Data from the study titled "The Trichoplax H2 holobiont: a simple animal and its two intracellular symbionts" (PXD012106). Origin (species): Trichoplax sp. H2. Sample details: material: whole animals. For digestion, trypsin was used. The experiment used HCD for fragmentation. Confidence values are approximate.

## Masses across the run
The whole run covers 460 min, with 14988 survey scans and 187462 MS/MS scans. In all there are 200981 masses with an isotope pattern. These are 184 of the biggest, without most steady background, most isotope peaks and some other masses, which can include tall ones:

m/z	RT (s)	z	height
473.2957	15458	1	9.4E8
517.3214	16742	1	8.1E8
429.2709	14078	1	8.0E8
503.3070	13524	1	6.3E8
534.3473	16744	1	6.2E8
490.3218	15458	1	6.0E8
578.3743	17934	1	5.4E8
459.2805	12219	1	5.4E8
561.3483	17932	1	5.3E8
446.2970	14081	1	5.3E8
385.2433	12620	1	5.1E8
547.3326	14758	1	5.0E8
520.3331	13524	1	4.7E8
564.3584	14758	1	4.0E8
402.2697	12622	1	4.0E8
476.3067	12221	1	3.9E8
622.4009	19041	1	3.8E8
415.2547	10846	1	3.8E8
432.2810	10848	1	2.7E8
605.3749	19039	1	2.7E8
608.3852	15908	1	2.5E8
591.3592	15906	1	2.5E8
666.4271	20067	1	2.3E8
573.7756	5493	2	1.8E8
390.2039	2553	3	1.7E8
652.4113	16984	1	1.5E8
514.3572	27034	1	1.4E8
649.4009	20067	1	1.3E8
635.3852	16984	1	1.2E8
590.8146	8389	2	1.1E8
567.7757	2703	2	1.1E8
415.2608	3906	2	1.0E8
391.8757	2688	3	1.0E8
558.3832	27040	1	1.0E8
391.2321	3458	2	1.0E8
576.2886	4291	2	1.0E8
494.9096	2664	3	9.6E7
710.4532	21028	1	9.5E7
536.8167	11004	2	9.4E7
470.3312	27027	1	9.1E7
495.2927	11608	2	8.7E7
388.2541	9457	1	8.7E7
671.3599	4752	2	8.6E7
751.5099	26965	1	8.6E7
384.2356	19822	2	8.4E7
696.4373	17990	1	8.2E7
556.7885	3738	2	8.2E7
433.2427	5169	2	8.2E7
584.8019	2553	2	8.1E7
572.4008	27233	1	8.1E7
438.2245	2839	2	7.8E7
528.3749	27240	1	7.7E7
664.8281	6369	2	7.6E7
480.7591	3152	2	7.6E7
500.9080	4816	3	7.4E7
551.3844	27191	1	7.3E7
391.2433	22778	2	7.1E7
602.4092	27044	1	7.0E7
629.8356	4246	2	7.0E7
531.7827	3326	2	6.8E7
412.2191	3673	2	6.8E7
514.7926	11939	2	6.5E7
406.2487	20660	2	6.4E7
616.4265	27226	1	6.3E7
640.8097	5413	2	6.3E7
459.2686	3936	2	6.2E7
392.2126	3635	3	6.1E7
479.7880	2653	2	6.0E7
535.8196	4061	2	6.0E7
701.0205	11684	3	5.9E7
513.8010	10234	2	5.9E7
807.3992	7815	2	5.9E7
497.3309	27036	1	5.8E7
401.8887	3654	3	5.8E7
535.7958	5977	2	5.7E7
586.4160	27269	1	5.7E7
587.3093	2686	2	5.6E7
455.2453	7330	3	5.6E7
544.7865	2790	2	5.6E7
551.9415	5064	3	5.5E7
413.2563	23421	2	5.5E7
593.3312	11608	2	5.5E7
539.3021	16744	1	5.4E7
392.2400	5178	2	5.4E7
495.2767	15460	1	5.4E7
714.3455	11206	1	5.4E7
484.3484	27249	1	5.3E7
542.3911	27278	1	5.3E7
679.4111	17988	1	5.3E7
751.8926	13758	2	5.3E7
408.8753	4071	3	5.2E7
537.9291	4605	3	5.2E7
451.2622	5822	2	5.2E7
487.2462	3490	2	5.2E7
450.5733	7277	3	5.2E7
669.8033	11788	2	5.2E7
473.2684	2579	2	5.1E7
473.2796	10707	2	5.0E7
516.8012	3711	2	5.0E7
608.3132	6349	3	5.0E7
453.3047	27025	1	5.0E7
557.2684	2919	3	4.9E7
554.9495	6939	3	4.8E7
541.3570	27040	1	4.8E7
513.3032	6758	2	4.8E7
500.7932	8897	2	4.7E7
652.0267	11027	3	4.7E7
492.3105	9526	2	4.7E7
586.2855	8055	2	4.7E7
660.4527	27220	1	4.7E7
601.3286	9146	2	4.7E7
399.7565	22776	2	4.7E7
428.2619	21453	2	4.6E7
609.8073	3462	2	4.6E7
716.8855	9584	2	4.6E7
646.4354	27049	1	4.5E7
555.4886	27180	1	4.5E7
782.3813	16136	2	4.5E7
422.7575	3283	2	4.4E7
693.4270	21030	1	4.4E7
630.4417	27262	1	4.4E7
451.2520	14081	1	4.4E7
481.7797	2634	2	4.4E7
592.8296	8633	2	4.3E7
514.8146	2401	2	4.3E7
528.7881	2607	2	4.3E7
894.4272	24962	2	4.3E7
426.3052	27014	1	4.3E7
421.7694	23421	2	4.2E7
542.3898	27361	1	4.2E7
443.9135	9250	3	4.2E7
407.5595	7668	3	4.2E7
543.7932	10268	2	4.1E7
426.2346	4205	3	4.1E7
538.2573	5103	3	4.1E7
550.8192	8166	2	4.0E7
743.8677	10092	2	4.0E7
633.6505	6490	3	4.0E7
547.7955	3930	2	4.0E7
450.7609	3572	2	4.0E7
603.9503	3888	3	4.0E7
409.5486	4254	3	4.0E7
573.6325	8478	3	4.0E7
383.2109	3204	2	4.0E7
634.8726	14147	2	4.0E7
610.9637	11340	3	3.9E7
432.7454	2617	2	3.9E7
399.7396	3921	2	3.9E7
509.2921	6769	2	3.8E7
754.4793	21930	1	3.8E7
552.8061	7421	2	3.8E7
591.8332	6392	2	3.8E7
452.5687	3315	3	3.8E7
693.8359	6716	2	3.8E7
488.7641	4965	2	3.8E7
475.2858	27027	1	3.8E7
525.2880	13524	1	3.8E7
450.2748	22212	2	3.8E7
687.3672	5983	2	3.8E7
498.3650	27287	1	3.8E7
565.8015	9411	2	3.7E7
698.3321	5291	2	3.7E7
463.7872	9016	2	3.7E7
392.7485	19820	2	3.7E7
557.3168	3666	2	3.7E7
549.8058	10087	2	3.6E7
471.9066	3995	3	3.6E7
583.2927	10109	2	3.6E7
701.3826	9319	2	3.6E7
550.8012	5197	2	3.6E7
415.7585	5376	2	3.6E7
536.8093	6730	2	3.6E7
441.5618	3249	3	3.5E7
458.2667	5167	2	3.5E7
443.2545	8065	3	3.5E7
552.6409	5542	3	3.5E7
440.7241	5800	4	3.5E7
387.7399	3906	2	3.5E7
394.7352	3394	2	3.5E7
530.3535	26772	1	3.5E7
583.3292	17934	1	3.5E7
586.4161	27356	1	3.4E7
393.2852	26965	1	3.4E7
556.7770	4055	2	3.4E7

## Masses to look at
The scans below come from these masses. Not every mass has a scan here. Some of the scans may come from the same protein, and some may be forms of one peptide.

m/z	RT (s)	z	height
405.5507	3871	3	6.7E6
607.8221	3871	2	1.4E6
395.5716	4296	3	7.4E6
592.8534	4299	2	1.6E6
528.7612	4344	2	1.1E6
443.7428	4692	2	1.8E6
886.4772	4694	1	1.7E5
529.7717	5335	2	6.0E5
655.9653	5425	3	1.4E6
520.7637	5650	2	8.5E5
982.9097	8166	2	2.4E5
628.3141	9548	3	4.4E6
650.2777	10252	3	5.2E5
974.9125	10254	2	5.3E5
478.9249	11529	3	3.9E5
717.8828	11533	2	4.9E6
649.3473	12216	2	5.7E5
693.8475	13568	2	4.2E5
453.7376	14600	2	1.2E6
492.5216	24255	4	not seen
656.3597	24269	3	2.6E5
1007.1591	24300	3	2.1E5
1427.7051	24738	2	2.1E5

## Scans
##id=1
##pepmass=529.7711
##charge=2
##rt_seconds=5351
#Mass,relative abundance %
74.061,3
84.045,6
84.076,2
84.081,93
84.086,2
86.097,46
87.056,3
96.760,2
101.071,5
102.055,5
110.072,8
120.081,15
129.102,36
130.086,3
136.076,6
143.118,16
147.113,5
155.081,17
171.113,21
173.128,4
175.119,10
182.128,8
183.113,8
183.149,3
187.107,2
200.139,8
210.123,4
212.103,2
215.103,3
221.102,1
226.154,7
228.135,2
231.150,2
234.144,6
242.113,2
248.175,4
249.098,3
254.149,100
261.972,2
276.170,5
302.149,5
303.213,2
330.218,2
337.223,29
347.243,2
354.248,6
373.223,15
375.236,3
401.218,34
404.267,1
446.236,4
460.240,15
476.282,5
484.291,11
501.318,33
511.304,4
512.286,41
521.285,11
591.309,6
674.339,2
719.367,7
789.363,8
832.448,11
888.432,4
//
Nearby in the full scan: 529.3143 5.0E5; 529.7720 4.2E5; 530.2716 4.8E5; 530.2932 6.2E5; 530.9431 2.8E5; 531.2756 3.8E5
Fragment assignments: 147.113 y1 | 234.144 y2 | 460.240 y4 | 674.339 y6 | 789.363 y7 | 888.432 y8 | 171.113 b2 | 129.102 y1-H2O | 130.086 y1-NH3 | 143.118 a2 | 84.045 E-H2O immonium | 84.081 K-NH3 immonium | 102.055 E immonium
Suggested sequence: VAVDVDPESK
Estimated probability: 0.90
Alternatives: -
From: Aconitate hydratase, mitochondrial (TRIADDRAFT_35443, B3RMW1, Trichoplax adhaerens)
Apparently also in the isolation window: QVLQDTSLR, 2+, precursor 530.29. Ions: 175.119 y1 | 228.135 b2 | 375.236 y3 | 476.282 y4 | 591.309 y5 | 719.367 y6 | 832.448 y7

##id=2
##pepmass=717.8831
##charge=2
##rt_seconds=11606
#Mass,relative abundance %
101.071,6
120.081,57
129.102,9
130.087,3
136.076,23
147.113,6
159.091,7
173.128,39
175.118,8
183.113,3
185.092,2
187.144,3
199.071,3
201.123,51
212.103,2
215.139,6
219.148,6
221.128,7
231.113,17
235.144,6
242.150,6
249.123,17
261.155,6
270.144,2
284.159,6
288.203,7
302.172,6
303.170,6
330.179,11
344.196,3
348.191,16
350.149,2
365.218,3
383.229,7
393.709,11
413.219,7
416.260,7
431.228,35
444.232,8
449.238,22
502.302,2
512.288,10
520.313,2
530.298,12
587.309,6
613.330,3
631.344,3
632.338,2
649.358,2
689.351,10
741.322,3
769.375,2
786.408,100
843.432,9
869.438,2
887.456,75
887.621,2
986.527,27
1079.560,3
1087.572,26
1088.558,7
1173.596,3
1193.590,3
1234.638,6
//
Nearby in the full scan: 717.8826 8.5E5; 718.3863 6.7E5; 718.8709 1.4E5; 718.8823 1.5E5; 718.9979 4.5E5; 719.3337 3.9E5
Fragment assignments: 175.118 y1 | 288.203 y2 | 416.260 y3 | 632.338 y5 | 689.351 y6 | 786.408 y7 | 393.709 y7++ | 887.456 y8 | 444.232 y8++ | 986.527 y9 | 1087.572 y10 | 1234.638 y11 | 201.123 b2 | 348.191 b3 | 449.238 b4 | 649.358 b6 | 769.375 y7-NH3 | 869.438 y8-H2O | 183.113 b2-H2O | 330.179 b3-H2O | 431.228 b4-H2O | 530.298 b5-H2O | 631.344 b6-H2O | 173.128 a2 | 221.128 int(FT-CO) | 231.113 int(FT-H2O) | 242.150 int(QI) | 249.123 int(FT) | 284.159 int(TVT-H2O) | 302.172 int(TVT) | 101.071 Q immonium | 120.081 F immonium
Suggested sequence: SLFTVTPGSEQIR
Estimated probability: 0.99
Alternatives: -
From: Aconitate hydratase, mitochondrial (TRIADDRAFT_35443, B3RMW1, Trichoplax adhaerens)

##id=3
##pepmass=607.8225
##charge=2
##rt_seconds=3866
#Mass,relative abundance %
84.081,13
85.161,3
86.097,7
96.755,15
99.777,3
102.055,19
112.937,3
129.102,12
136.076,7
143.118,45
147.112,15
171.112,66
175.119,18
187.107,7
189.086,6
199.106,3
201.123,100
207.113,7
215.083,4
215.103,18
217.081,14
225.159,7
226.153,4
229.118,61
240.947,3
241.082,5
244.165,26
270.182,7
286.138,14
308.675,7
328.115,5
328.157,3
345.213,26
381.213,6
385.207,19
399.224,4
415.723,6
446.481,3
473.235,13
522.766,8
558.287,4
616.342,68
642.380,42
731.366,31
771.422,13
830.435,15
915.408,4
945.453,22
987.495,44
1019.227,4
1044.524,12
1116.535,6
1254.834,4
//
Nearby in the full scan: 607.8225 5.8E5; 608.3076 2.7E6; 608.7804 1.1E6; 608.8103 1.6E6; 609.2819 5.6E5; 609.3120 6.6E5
Compared with scan 1, this peptide measures about 156.10 Da heavier. Shared peaks include that scan's b2. Shifted by that mass: scan 1's y4 to 616.342 (y5 here), y6 to 830.435 (y7 here), y7 to 945.453 (y8 here), y8 to 1044.524 (y9 here).
Fragment assignments: 175.119 y1 | 616.342 y5 | 308.675 y5++ | 731.366 y6 | 830.435 y7 | 415.723 y7++ | 945.453 y8 | 473.235 y8++ | 1044.524 y9 | 522.766 y9++ | 558.287 y10++ | 171.112 b2 | 270.182 b3 | 385.207 b4 | 143.118 a2 | 286.138 int(AVD) | 84.081 K-NH3 immonium | 102.055 E immonium
Suggested sequence: VAVDVDPESKR
Estimated probability: 0.99
Alternatives: -
From: Aconitate hydratase, mitochondrial (TRIADDRAFT_35443, B3RMW1, Trichoplax adhaerens)
Apparently also in the isolation window: VESEEPTVTPK, 2+, precursor 608.31. Ions: 147.112 y1 | 229.118 b2 | 244.165 y2 | 345.213 y3 | 642.380 y6 | 771.422 y7 | 987.495 y9 | 1116.535 y10

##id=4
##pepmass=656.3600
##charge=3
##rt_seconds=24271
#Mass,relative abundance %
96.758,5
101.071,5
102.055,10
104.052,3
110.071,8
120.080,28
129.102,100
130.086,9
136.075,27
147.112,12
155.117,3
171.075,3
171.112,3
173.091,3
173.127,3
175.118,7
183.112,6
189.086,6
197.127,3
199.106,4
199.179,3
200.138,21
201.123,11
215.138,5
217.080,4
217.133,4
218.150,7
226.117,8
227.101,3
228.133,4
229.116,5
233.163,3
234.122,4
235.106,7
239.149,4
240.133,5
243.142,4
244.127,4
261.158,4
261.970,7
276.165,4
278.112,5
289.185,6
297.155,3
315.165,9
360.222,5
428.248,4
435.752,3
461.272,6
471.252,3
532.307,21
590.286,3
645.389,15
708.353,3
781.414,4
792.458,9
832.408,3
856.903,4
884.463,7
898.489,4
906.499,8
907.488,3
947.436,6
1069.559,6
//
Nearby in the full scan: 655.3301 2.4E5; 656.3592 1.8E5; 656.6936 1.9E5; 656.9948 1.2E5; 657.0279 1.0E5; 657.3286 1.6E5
Fragment assignments: 147.112 y1 | 218.150 y2 | 289.185 y3 | 360.222 y4 | 461.272 y5 | 532.307 y6 | 645.389 y7 | 792.458 y8 | 906.499 y9 | 1069.559 y10 | 884.463 y16++ | 200.138 b2 | 315.165 b3 | 428.248 b4 | 898.489 b8 | 129.102 y1-H2O | 130.086 y1-NH3 | 201.123 y2-NH3 | 183.112 b2-NH3 | 297.155 b3-H2O | 781.414 b7-H2O | 173.091 int(AT) | 228.133 int(IN) | 229.116 int(DI) | 233.163 int(FL-CO) | 243.142 int(NK) | 244.127 int(KD) | 261.158 int(FL) | 278.112 int(YN) | 471.252 int(KDIN) | 102.055 E immonium | 120.080 F immonium | 136.075 Y immonium
Suggested sequence: AKDINKEVYNFLATAAAK
Estimated probability: 0.99
Alternatives: -
From: Aconitate hydratase, mitochondrial (TRIADDRAFT_35443, B3RMW1, Trichoplax adhaerens)

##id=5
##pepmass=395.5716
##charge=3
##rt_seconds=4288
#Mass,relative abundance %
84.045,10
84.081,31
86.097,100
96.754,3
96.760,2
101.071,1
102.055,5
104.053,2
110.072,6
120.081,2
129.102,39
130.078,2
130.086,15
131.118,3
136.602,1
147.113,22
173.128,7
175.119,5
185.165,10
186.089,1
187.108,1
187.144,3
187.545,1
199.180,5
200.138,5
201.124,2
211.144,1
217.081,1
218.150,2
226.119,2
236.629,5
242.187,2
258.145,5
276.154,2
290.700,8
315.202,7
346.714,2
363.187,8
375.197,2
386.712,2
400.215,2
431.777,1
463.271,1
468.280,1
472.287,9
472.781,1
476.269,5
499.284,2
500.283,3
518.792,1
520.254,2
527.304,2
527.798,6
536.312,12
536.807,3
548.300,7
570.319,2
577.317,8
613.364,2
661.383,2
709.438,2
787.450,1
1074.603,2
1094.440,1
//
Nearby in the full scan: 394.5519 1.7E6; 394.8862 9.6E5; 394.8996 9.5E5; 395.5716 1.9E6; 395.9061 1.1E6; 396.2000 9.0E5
Fragment assignments: 147.113 y1 | 276.154 y2 | 363.187 y3 | 476.269 y4 | 577.317 y5 | 787.450 y7 | 472.287 y8++ | 536.312 y9++ | 709.438 b6 | 129.102 y1-H2O | 130.086 y1-NH3 | 258.145 y2-H2O | 463.271 y8-H2O++ | 527.304 y9-H2O++ | 527.798 y9-NH3++ | 346.714 b6-NH3++ | 173.128 int(LS-CO) | 201.124 int(LS) | 211.144 int(PL) | 217.081 int(SE) | 84.045 E-H2O immonium | 84.081 K-NH3 immonium | 86.097 L/I immonium | 101.071 Q immonium | 102.055 E immonium
Suggested sequence: LQRPLTLSEK
Estimated probability: 0.99
Alternatives: -
From: Aconitate hydratase, mitochondrial (TRIADDRAFT_35443, B3RMW1, Trichoplax adhaerens)

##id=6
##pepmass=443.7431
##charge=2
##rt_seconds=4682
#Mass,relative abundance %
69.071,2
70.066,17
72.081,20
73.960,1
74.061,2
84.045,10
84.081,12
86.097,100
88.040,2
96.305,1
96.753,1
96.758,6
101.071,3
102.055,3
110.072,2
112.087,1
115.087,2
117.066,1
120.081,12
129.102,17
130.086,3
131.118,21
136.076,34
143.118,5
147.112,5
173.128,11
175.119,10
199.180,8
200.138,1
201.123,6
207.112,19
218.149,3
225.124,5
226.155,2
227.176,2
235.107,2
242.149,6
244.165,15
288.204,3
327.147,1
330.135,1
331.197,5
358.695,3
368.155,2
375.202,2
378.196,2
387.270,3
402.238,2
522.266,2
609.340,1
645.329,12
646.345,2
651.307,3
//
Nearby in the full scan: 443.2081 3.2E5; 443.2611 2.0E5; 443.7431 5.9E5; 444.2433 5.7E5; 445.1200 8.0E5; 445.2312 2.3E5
Fragment assignments: 147.112 y1 | 244.165 y2 | 331.197 y3 | 402.238 y4 | 645.329 y6 | 242.149 b2 | 129.102 y1-H2O | 130.086 y1-NH3 | 226.155 y2-H2O | 378.196 y7-H2O++ | 225.124 b2-NH3 | 70.066 P immonium | 84.045 Q-NH3 immonium | 84.081 K-NH3 immonium | 86.097 L/I immonium | 101.071 Q immonium
Suggested sequence: LQGWASPK
Estimated probability: 0.99
Alternatives: -
From: Aconitate hydratase, mitochondrial (TRIADDRAFT_35443, B3RMW1, Trichoplax adhaerens)

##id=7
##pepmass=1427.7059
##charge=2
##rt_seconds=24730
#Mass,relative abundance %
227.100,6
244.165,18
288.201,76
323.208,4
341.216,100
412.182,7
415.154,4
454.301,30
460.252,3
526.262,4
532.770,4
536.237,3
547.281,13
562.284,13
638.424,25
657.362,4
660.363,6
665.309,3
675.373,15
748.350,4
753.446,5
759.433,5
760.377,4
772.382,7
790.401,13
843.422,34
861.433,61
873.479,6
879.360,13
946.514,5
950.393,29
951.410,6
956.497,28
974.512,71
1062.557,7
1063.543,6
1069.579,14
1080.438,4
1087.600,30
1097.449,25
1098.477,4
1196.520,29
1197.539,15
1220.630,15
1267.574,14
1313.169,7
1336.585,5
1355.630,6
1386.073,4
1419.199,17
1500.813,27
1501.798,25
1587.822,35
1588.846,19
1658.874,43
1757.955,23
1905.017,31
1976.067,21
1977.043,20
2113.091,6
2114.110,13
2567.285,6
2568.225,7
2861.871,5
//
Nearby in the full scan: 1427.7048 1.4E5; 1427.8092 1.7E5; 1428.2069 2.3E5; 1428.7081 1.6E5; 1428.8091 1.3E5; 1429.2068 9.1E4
Fragment assignments: 288.201 y2 | 460.252 y4 | 547.281 y5 | 660.363 y6 | 759.433 y7 | 1062.557 y10 | 1500.813 y14 | 1587.822 y15 | 1658.874 y16 | 1757.955 y17 | 1905.017 y18 | 1976.067 y19 | 2113.091 y20 | 1220.630 y23++ | 1313.169 y25++ | 415.154 b4 | 879.360 b8 | 950.393 b9 | 1097.449 b10 | 1196.520 b11 | 1267.574 b12 | 1080.438 b10-NH3 | 1336.585 b13-H2O | 1419.199 precursor-NH3++ | 227.100 int(PE) | 412.182 int(ANPE) | 2114.110 y20 isotope
Suggested sequence: NDANPETHAFVASPELVTAMVISGDLR
Estimated probability: 0.99
Alternatives: -
From: Aconitate hydratase, mitochondrial (TRIADDRAFT_35443, B3RMW1, Trichoplax adhaerens)

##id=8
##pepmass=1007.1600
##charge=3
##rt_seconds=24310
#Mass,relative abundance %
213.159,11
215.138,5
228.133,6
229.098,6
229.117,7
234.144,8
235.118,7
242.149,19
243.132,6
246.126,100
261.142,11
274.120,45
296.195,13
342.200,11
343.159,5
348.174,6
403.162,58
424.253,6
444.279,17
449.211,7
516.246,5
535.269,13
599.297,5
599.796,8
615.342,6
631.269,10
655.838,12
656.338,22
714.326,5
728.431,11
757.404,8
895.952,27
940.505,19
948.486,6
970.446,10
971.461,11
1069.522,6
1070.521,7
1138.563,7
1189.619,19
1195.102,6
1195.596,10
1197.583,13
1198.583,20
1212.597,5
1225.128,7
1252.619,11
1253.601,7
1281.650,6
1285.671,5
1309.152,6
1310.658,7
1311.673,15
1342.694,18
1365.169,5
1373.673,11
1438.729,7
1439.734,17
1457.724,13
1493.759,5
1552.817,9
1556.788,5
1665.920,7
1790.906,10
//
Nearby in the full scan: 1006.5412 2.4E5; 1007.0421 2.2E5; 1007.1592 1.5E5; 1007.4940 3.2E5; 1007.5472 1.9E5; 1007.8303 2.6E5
Fragment assignments: 234.144 y2 | 444.279 y4 | 615.342 y6 | 728.431 y7 | 940.505 y9 | 1285.671 y12 | 1342.694 y13 | 1457.724 y14 | 1556.788 y15 | 1790.906 y17 | 895.952 y17++ | 1138.563 y21++ | 1195.102 y22++ | 1252.619 y23++ | 1309.152 y24++ | 1373.673 y25++ | 274.120 b2 | 403.162 b3 | 516.246 b4 | 631.269 b5 | 1365.169 y25-NH3++ | 246.126 a2 | 215.138 int(IE-CO) | 228.133 int(LN) | 229.117 int(ID) | 235.118 int(PH) | 243.132 int(IE) | 342.200 int(IDL) | 343.159 int(DLN) | 449.211 int(PHVN[Deamidated]) | 1195.596 y22++ isotope
Suggested sequence: C[Carbamidomethyl]IEIDLNELEPHVN[Deamidated]GPFTPDLGNPISK
Estimated probability: 0.99
Alternatives: -
From: Aconitate hydratase, mitochondrial (TRIADDRAFT_35443, B3RMW1, Trichoplax adhaerens)

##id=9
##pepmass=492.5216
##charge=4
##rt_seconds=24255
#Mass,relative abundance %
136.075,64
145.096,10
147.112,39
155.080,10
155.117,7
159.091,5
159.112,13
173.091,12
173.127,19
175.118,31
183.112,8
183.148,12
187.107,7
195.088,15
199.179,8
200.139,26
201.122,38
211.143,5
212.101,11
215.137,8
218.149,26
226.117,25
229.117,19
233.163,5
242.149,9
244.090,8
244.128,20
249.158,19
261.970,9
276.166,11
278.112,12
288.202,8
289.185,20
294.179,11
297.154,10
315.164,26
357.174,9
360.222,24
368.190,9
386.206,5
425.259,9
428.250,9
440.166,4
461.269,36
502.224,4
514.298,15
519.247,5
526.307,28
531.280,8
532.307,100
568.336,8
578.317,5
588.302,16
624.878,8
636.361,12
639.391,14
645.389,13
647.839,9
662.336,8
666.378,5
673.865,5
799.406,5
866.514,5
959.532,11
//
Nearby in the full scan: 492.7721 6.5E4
Same neutral mass as scan 4, at another charge and at about the same time. Recurring here: that scan's b4, y1, y2, y3, y4, y5, y6 and y7.
Fragment assignments: 147.112 y1 | 218.149 y2 | 289.185 y3 | 145.096 y3++ | 360.222 y4 | 461.269 y5 | 532.307 y6 | 645.389 y7 | 200.139 b2 | 315.164 b3 | 428.250 b4 | 531.280 b9++ | 588.302 b10++ | 201.122 y2-NH3 | 514.298 y6-H2O | 183.112 b2-NH3 | 297.154 b3-H2O | 155.080 int(AT-H2O) | 173.091 int(AT) | 229.117 int(DI) | 244.128 int(KD) | 278.112 int(YN) | 136.075 Y immonium
Suggested sequence: AKDINKEVYNFLATAAAK
Estimated probability: 0.99
Alternatives: -
From: Aconitate hydratase, mitochondrial (TRIADDRAFT_35443, B3RMW1, Trichoplax adhaerens)

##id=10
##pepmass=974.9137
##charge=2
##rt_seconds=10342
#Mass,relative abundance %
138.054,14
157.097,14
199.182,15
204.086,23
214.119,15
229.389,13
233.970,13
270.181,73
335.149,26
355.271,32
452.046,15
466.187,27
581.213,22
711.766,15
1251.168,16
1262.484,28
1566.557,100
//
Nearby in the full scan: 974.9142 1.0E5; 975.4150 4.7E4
Fragment assignments: 335.149 y2 | 466.187 y3 | 581.213 y4 | 1262.484 y10 | 711.766 y11++ | 1566.557 y13 | 157.097 b2 | 270.181 b3
Suggested sequence: VGLIGSC[Carbamidomethyl]TNSSYEDMC[Carbamidomethyl]R
Estimated probability: 0.99
Alternatives: -
From: Aconitate hydratase, mitochondrial (TRIADDRAFT_35443, B3RMW1, Trichoplax adhaerens)

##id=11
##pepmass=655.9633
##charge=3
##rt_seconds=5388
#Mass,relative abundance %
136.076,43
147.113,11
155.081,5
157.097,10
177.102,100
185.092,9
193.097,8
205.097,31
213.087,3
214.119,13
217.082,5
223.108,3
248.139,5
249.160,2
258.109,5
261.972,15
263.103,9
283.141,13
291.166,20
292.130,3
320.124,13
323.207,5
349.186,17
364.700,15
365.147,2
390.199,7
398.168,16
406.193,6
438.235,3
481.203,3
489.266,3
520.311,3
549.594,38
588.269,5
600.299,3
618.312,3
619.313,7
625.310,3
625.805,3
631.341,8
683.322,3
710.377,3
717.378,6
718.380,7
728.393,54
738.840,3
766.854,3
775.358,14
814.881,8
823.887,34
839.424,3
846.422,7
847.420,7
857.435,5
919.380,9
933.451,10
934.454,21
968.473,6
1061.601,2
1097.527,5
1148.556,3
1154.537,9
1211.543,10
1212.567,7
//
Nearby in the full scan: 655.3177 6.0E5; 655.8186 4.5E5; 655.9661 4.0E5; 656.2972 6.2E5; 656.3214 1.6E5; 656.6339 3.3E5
Fragment assignments: 147.113 y1 | 291.166 y3 | 406.193 y4 | 631.341 y6 | 728.393 y7 | 364.700 y7++ | 857.435 y8 | 1148.556 y10 | 625.310 y11++ | 775.358 y14++ | 823.887 y15++ | 549.594 y15+++ | 205.097 b2 | 320.124 b3 | 710.377 y7-H2O | 839.424 y8-H2O | 968.473 y9-NH3 | 766.854 y14-NH3++ | 814.881 y15-H2O++ | 177.102 a2 | 292.130 a3 | 155.081 int(PG) | 185.092 int(DP-CO) | 213.087 int(DP) | 217.082 int(DT) | 258.109 int(QE) | 263.103 int(FD) | 283.141 int(PGQ) | 323.207 int(PPK) | 398.168 int(DPGQ) | 438.235 int(PPKD) | 136.076 Y immonium
Suggested sequence: GFDPGQDTYQEPPKDSGK
Estimated probability: 0.99
Alternatives: -
From: Aconitate hydratase, mitochondrial (TRIADDRAFT_35443, B3RMW1, Trichoplax adhaerens)
Apparently also in the isolation window: VGGYSEVEVNEK, 2+, precursor 655.32. Ions: 157.097 b2 | 214.119 b3 | 390.199 y3 | 489.266 y4 | 618.312 y5 | 717.378 y6 | 846.422 y7 | 933.451 y8

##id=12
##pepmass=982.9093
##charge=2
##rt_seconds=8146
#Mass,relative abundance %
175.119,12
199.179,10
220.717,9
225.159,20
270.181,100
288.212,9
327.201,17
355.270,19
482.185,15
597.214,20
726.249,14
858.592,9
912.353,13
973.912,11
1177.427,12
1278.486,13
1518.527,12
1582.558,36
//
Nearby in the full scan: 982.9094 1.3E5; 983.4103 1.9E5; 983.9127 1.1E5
Against scan 10, the neutral mass is about 15.99 Da heavier. Recurring here: that scan's b3. Shifted by that mass: scan 10's y3 to 482.185, y4 to 597.214, y10 to 1278.486, y13 to 1582.558.
Fragment assignments: 175.119 y1 | 482.185 y3 | 597.214 y4 | 726.249 y5 | 1177.427 y9 | 1278.486 y10 | 1582.558 y13 | 270.181 b3 | 912.353 y7-CH4SO | 973.912 precursor-H2O++
Suggested sequence: VGLIGSC[Carbamidomethyl]TNSSYEDM[Oxidation]C[Carbamidomethyl]R
Estimated probability: 0.99
Alternatives: -
From: Aconitate hydratase, mitochondrial (TRIADDRAFT_35443, B3RMW1, Trichoplax adhaerens)

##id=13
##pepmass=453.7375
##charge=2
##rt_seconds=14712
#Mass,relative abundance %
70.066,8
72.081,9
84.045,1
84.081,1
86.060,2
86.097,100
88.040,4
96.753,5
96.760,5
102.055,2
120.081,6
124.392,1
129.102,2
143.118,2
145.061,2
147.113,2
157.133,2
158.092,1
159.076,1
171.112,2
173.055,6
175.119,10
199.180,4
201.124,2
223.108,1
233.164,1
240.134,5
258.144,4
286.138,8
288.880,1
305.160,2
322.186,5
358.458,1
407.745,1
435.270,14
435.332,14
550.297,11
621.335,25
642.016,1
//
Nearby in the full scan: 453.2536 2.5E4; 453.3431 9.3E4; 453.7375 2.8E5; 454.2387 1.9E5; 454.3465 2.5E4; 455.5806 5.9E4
Fragment assignments: 175.119 y1 | 322.186 y2 | 435.270 y3 | 550.297 y4 | 621.335 y5 | 173.055 b2 | 286.138 b3 | 158.092 y1-NH3 | 305.160 y2-NH3 | 88.040 a1 | 145.061 a2 | 258.144 a3 | 143.118 int(GL-CO) | 171.112 int(GL) | 86.097 L/I immonium | 120.081 F immonium
Suggested sequence: DGLADIFR
Estimated probability: 0.99
Alternatives: -
From: Aconitate hydratase, mitochondrial (TRIADDRAFT_35443, B3RMW1, Trichoplax adhaerens)

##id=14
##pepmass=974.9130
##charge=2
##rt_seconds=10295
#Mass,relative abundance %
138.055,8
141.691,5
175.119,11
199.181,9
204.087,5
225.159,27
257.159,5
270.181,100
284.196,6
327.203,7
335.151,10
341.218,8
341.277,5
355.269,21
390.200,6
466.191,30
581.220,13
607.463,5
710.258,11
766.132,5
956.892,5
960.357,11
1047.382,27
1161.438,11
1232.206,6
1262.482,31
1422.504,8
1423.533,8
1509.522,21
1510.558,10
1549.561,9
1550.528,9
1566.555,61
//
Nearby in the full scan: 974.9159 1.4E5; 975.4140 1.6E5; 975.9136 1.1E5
Same precursor as scan 10. Recurring here: that scan's b3, y2, y3, y4, y10 and y13.
Fragment assignments: 175.119 y1 | 335.151 y2 | 466.191 y3 | 581.220 y4 | 710.258 y5 | 960.357 y7 | 1047.382 y8 | 1161.438 y9 | 1262.482 y10 | 1422.504 y11 | 1509.522 y12 | 1566.555 y13 | 270.181 b3 | 1549.561 y13-NH3 | 284.196 int(GLI) | 341.218 int(GLIG)
Suggested sequence: VGLIGSC[Carbamidomethyl]TNSSYEDMC[Carbamidomethyl]R
Estimated probability: 0.99
Alternatives: -
From: Aconitate hydratase, mitochondrial (TRIADDRAFT_35443, B3RMW1, Trichoplax adhaerens)

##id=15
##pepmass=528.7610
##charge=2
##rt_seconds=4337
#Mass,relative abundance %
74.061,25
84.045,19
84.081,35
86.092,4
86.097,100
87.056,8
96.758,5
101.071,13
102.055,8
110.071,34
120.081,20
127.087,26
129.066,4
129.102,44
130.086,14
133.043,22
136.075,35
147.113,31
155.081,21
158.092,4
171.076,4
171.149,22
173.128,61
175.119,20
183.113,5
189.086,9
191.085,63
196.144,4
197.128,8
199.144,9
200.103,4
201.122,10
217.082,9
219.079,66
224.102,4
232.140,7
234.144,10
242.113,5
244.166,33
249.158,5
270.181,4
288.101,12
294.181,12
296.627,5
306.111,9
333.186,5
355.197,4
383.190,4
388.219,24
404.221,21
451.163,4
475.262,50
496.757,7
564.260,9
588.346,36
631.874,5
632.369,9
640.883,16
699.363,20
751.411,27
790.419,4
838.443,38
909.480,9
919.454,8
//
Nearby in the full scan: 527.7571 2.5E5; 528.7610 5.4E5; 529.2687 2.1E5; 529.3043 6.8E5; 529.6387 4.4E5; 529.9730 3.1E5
Fragment assignments: 175.119 y1 | 232.140 y2 | 333.186 y3 | 404.221 y4 | 475.262 y5 | 588.346 y6 | 751.411 y7 | 838.443 y8 | 909.480 y9 | 219.079 b2 | 306.111 b3 | 158.092 y1-NH3 | 155.081 b2-CH4SO | 242.113 b3-CH4SO | 288.101 b3-H2O | 451.163 b4-H2O | 191.085 a2 | 74.061 T immonium | 86.097 L/I immonium | 136.075 Y immonium
Suggested sequence: M[Oxidation]ASYLAATGR
Estimated probability: 0.99
Alternatives: -
From: Aconitate hydratase, mitochondrial (TRIADDRAFT_35443, B3RMW1, Trichoplax adhaerens)

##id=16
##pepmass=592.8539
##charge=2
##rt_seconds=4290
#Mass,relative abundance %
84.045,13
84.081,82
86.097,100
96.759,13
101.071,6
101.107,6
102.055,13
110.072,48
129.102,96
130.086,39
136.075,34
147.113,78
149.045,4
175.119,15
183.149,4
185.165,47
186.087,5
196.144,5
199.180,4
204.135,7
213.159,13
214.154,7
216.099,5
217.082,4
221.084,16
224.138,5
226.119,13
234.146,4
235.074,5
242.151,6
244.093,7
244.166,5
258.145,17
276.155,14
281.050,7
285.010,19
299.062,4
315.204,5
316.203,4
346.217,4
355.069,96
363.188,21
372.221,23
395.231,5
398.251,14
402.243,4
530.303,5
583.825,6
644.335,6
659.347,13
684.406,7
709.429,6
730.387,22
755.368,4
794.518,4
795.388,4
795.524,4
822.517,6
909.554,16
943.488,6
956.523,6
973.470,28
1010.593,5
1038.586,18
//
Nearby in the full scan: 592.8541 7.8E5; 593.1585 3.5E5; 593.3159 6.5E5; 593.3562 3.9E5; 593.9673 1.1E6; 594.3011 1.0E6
Same neutral mass as scan 5, at another charge and at about the same time. Shared peaks include scan 5's b6, y1, y2 and y3.
Fragment assignments: 147.113 y1 | 276.155 y2 | 363.188 y3 | 242.151 b2 | 398.251 b3 | 709.429 b6 | 822.517 b7 | 909.554 b8 | 1038.586 b9 | 129.102 y1-H2O | 130.086 y1-NH3 | 258.145 y2-H2O | 224.138 b2-H2O | 346.217 b6-H2O++ | 214.154 a2 | 1010.593 a9 | 84.045 E-H2O immonium | 84.081 K-NH3 immonium | 86.097 L/I immonium | 101.071 Q immonium | 101.107 K immonium | 102.055 E immonium
Suggested sequence: LQRPLTLSEK
Estimated probability: 0.99
Alternatives: -
From: Aconitate hydratase, mitochondrial (TRIADDRAFT_35443, B3RMW1, Trichoplax adhaerens)
Apparently also in the isolation window: VINEAEQNLR, 2+, precursor 593.32. Ions: 175.119 y1 | 213.159 b2 | 402.243 y3 | 530.303 y4 | 659.347 y5 | 730.387 y6 | 973.470 y8

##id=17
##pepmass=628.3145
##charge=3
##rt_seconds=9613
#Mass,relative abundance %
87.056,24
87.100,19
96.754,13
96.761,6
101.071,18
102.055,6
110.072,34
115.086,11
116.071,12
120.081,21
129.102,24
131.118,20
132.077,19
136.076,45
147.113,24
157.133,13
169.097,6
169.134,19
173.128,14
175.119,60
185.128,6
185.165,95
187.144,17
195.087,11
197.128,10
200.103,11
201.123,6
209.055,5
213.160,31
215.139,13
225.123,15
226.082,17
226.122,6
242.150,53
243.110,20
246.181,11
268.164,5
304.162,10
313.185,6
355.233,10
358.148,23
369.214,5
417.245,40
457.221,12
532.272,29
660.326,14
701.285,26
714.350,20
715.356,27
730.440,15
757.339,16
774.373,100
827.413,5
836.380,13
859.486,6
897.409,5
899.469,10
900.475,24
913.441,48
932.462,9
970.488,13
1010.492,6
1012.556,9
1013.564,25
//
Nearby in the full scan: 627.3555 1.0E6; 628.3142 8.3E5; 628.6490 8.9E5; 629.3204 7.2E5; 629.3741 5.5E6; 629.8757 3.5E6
Fragment assignments: 175.119 y1 | 304.162 y2 | 417.245 y3 | 532.272 y4 | 660.326 y5 | 774.373 y6 | 970.488 y8 | 213.160 b2 | 913.441 b8 | 457.221 b8++ | 1010.492 b9 | 757.339 y6-NH3 | 185.165 a2 | 169.134 int(PV-CO) | 195.087 int(GH) | 197.128 int(PV) | 243.110 int(NQ) | 358.148 int(YGH) | 87.056 N immonium | 101.071 Q immonium | 102.055 E immonium | 110.072 H immonium | 136.076 Y immonium
Suggested sequence: IVYGHLDDPVNQDIER
Estimated probability: 0.99
Alternatives: -
From: Aconitate hydratase, mitochondrial (TRIADDRAFT_35443, B3RMW1, Trichoplax adhaerens)

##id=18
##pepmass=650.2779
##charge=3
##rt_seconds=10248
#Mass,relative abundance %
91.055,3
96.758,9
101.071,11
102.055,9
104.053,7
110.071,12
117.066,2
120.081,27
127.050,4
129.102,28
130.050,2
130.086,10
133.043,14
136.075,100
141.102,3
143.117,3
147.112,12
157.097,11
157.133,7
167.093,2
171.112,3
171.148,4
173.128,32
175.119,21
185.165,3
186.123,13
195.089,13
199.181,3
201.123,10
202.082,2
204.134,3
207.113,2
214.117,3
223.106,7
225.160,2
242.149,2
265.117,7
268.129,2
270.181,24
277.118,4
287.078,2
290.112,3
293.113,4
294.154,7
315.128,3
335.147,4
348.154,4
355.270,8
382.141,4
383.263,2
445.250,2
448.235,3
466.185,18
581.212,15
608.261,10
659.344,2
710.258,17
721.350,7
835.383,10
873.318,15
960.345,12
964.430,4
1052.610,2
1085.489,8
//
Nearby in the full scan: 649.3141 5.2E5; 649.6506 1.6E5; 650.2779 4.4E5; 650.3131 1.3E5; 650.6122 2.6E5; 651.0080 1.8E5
Same neutral mass as scan 14, at another charge. Recurring here: scan 14's b3, y1, y2, y3, y4, y5 and y7.
Fragment assignments: 175.119 y1 | 335.147 y2 | 466.185 y3 | 581.212 y4 | 710.258 y5 | 873.318 y6 | 960.345 y7 | 157.097 b2 | 270.181 b3 | 383.263 b4 | 129.102 a2 | 355.270 a4 | 143.117 int(GL-CO) | 171.112 int(GL) | 202.082 int(NS) | 265.117 int(YE-CO) | 293.113 int(YE) | 102.055 E immonium | 104.053 M immonium | 133.043 C(cam) immonium | 136.075 Y immonium
Suggested sequence: VGLIGSC[Carbamidomethyl]TNSSYEDMC[Carbamidomethyl]R
Estimated probability: 0.99
Alternatives: -
From: Aconitate hydratase, mitochondrial (TRIADDRAFT_35443, B3RMW1, Trichoplax adhaerens)

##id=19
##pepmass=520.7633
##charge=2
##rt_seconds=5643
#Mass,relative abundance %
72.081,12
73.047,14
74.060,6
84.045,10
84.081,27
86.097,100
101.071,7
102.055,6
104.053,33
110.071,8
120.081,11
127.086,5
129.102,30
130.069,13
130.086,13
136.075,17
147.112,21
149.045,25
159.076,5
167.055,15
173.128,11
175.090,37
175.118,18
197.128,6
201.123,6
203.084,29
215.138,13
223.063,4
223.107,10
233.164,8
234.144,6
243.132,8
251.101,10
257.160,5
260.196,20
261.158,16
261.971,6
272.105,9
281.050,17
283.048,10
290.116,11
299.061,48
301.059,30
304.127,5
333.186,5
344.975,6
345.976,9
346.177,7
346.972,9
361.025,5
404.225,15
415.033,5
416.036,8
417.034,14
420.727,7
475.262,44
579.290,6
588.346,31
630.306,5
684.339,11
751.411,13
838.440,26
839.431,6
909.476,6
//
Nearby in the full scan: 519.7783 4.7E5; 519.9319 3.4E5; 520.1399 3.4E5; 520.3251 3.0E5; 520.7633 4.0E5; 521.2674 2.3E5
Compared with scan 15, this peptide measures about 16.00 Da lighter. The peaks in common include that scan's y1, y3, y4, y5, y6, y7, y8 and y9. Moved by the same mass: that scan's b2 to 203.084, b3 to 290.116.
Fragment assignments: 175.118 y1 | 333.186 y3 | 404.225 y4 | 475.262 y5 | 588.346 y6 | 751.411 y7 | 838.440 y8 | 909.476 y9 | 203.084 b2 | 290.116 b3 | 272.105 b3-H2O | 175.090 a2 | 159.076 int(AS) | 223.107 int(SY-CO) | 251.101 int(SY) | 74.060 T immonium | 86.097 L/I immonium | 104.053 M immonium | 136.075 Y immonium
Suggested sequence: MASYLAATGR
Estimated probability: 0.99
Alternatives: -
From: Aconitate hydratase, mitochondrial (TRIADDRAFT_35443, B3RMW1, Trichoplax adhaerens)

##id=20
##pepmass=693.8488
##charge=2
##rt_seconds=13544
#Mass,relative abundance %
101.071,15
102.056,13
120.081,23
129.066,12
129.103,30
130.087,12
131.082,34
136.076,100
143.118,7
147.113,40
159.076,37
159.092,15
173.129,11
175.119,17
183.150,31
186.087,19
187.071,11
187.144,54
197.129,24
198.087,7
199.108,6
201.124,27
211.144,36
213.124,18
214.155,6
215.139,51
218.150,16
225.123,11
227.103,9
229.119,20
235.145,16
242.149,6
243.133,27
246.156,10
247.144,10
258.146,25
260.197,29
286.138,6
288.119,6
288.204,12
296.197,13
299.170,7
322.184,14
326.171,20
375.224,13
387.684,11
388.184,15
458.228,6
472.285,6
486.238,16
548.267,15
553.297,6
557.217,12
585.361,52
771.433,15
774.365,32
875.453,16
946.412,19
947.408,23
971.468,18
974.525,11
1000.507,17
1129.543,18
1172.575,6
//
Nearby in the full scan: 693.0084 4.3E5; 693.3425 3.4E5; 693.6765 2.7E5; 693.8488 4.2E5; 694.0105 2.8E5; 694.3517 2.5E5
Fragment assignments: 147.113 y1 | 260.197 y2 | 375.224 y3 | 585.361 y5 | 771.433 y6 | 1000.507 y8 | 1129.543 y9 | 159.076 b2 | 258.146 b3 | 129.103 y1-H2O | 130.087 y1-NH3 | 131.082 a2 | 326.171 int(PLD) | 102.056 E immonium | 159.092 W immonium
Suggested sequence: SAVENDWPLDIK
Estimated probability: 0.99
Alternatives: -
From: Aconitate hydratase, mitochondrial (TRIADDRAFT_35443, B3RMW1, Trichoplax adhaerens)
Apparently also in the isolation window: LENTILGQYVGDPEGTGDAK, 3+, precursor 693.01. Ions: 218.150 y2 | 243.133 b2 | 458.228 b4 | 548.267 y6 | 774.365 y8 | 946.412 y10

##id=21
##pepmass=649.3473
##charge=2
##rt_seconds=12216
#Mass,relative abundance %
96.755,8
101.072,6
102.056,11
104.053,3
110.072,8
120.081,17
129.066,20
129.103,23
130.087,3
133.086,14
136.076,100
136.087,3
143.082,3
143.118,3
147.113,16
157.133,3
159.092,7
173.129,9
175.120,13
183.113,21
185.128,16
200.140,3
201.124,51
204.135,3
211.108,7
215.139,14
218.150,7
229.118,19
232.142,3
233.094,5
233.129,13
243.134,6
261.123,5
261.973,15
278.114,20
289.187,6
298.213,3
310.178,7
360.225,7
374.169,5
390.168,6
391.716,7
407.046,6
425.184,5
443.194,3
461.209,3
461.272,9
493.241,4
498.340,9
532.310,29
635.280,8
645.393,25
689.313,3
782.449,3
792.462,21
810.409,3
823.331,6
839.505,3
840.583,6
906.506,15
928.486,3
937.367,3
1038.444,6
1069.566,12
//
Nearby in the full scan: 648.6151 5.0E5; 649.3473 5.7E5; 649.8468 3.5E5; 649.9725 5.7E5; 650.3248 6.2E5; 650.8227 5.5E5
Compared with scan 9, this peptide measures about 669.38 Da lighter. Shared peaks include that scan's y1, y2, y3, y4, y5, y6 and y7.
Fragment assignments: 147.113 y1 | 218.150 y2 | 289.187 y3 | 360.225 y4 | 461.272 y5 | 532.310 y6 | 645.393 y7 | 792.462 y8 | 906.506 y9 | 1069.566 y10 | 229.118 b2 | 129.103 y1-H2O | 130.087 y1-NH3 | 200.140 y2-H2O | 211.108 b2-H2O | 374.169 b3-H2O | 635.280 b5-H2O | 102.056 a1 | 201.124 a2 | 143.082 int(AA) | 157.133 int(LA-CO) | 185.128 int(LA) | 278.114 int(YN) | 425.184 int(YNF) | 120.081 F immonium | 136.076 Y immonium
Suggested sequence: EVYNFLATAAAK
Estimated probability: 0.90
Alternatives: -
From: Aconitate hydratase, mitochondrial (TRIADDRAFT_35443, B3RMW1, Trichoplax adhaerens)

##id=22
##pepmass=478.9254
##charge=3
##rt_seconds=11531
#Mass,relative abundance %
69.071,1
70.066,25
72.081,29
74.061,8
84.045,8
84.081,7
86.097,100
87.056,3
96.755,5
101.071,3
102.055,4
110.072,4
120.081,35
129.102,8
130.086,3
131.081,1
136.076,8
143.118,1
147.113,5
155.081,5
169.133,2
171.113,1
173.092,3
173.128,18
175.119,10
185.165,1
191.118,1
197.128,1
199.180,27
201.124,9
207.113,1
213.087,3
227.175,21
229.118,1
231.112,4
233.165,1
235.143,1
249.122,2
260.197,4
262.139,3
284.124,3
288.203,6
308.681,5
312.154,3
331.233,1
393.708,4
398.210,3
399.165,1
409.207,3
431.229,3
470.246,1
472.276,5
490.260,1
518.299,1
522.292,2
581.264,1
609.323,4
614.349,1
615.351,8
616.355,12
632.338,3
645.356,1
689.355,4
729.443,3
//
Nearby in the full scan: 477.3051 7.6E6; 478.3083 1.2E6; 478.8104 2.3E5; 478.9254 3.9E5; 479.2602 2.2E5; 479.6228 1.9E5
Same neutral mass as scan 2, in a different charge state. Shared peaks include scan 2's b2, y1, y2, y5, y6 and y7++.
Fragment assignments: 175.119 y1 | 288.203 y2 | 632.338 y5 | 689.355 y6 | 393.708 y7++ | 201.124 b2 | 431.229 b4-H2O | 173.128 a2 | 155.081 int(PG) | 231.112 int(FT-H2O) | 249.122 int(FT) | 70.066 P immonium | 72.081 V immonium | 74.061 T immonium | 84.045 E-H2O immonium | 86.097 L/I immonium | 101.071 Q immonium | 102.055 E immonium | 120.081 F immonium
Suggested sequence: SLFTVTPGSEQIR
Estimated probability: 0.95
Alternatives: -
From: Aconitate hydratase, mitochondrial (TRIADDRAFT_35443, B3RMW1, Trichoplax adhaerens)

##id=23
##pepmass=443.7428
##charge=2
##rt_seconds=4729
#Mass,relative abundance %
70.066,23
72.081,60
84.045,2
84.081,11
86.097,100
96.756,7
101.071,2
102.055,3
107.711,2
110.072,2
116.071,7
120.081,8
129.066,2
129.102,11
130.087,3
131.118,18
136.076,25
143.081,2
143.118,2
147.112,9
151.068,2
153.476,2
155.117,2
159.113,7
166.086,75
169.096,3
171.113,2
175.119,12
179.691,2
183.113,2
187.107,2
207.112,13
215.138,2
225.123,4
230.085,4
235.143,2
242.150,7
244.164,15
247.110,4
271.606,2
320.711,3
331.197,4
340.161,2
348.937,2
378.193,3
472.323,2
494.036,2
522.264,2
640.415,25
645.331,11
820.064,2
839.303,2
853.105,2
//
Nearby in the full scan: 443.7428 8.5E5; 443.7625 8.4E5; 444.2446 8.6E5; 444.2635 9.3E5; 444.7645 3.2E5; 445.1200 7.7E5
The same precursor as scan 6. Shared peaks include scan 6's b2, y1, y2, y3 and y6.
Fragment assignments: 147.112 y1 | 244.164 y2 | 331.197 y3 | 645.331 y6 | 242.150 b2 | 129.102 y1-H2O | 130.087 y1-NH3 | 378.193 y7-H2O++ | 225.123 b2-NH3 | 70.066 P immonium | 84.045 Q-NH3 immonium | 84.081 K-NH3 immonium | 86.097 L/I immonium | 101.071 Q immonium
Suggested sequence: LQGWASPK
Estimated probability: 0.85
Alternatives: -
From: Aconitate hydratase, mitochondrial (TRIADDRAFT_35443, B3RMW1, Trichoplax adhaerens)

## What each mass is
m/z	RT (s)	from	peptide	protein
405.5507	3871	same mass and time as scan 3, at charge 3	VAVDVDPESKR	Aconitate hydratase, mitochondrial (B3RMW1)
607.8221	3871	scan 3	VAVDVDPESKR	Aconitate hydratase, mitochondrial (B3RMW1)
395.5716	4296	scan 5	LQRPLTLSEK	Aconitate hydratase, mitochondrial (B3RMW1)
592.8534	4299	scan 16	LQRPLTLSEK	Aconitate hydratase, mitochondrial (B3RMW1)
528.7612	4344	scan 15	M[Oxidation]ASYLAATGR	Aconitate hydratase, mitochondrial (B3RMW1)
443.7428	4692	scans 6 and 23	LQGWASPK	Aconitate hydratase, mitochondrial (B3RMW1)
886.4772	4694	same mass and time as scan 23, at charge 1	LQGWASPK	Aconitate hydratase, mitochondrial (B3RMW1)
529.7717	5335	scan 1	VAVDVDPESK	Aconitate hydratase, mitochondrial (B3RMW1)
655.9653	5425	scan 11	GFDPGQDTYQEPPKDSGK	Aconitate hydratase, mitochondrial (B3RMW1)
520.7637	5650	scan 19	MASYLAATGR	Aconitate hydratase, mitochondrial (B3RMW1)
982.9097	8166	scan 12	VGLIGSC[Carbamidomethyl]TNSSYEDM[Oxidation]C[Carbamidomethyl]R	Aconitate hydratase, mitochondrial (B3RMW1)
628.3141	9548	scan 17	IVYGHLDDPVNQDIER	Aconitate hydratase, mitochondrial (B3RMW1)
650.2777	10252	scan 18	VGLIGSC[Carbamidomethyl]TNSSYEDMC[Carbamidomethyl]R	Aconitate hydratase, mitochondrial (B3RMW1)
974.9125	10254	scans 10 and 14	VGLIGSC[Carbamidomethyl]TNSSYEDMC[Carbamidomethyl]R	Aconitate hydratase, mitochondrial (B3RMW1)
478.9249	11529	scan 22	SLFTVTPGSEQIR	Aconitate hydratase, mitochondrial (B3RMW1)
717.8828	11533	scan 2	SLFTVTPGSEQIR	Aconitate hydratase, mitochondrial (B3RMW1)
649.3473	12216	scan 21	EVYNFLATAAAK	Aconitate hydratase, mitochondrial (B3RMW1)
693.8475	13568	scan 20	SAVENDWPLDIK	Aconitate hydratase, mitochondrial (B3RMW1)
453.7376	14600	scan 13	DGLADIFR	Aconitate hydratase, mitochondrial (B3RMW1)
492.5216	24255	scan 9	AKDINKEVYNFLATAAAK	Aconitate hydratase, mitochondrial (B3RMW1)
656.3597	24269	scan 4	AKDINKEVYNFLATAAAK	Aconitate hydratase, mitochondrial (B3RMW1)
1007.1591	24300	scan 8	C[Carbamidomethyl]IEIDLNELEPHVN[Deamidated]GPFTPDLGNPISK	Aconitate hydratase, mitochondrial (B3RMW1)
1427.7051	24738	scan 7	NDANPETHAFVASPELVTAMVISGDLR	Aconitate hydratase, mitochondrial (B3RMW1)

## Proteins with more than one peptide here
- Scans 1, 2, 3, 4, 5, 6, 7, 8, 9, 10, 11, 12, 13, 14, 15, 16, 17, 18, 19, 20, 21, 22 and 23: 15 peptides of Aconitate hydratase, mitochondrial (TRIADDRAFT_35443, B3RMW1, Trichoplax adhaerens). These scans cover residues 26-51, 110-127, 205-212, 270-279, 304-330, 334-362, 379-391, 397-404, 447-473 and 503-531 of its 746 residues.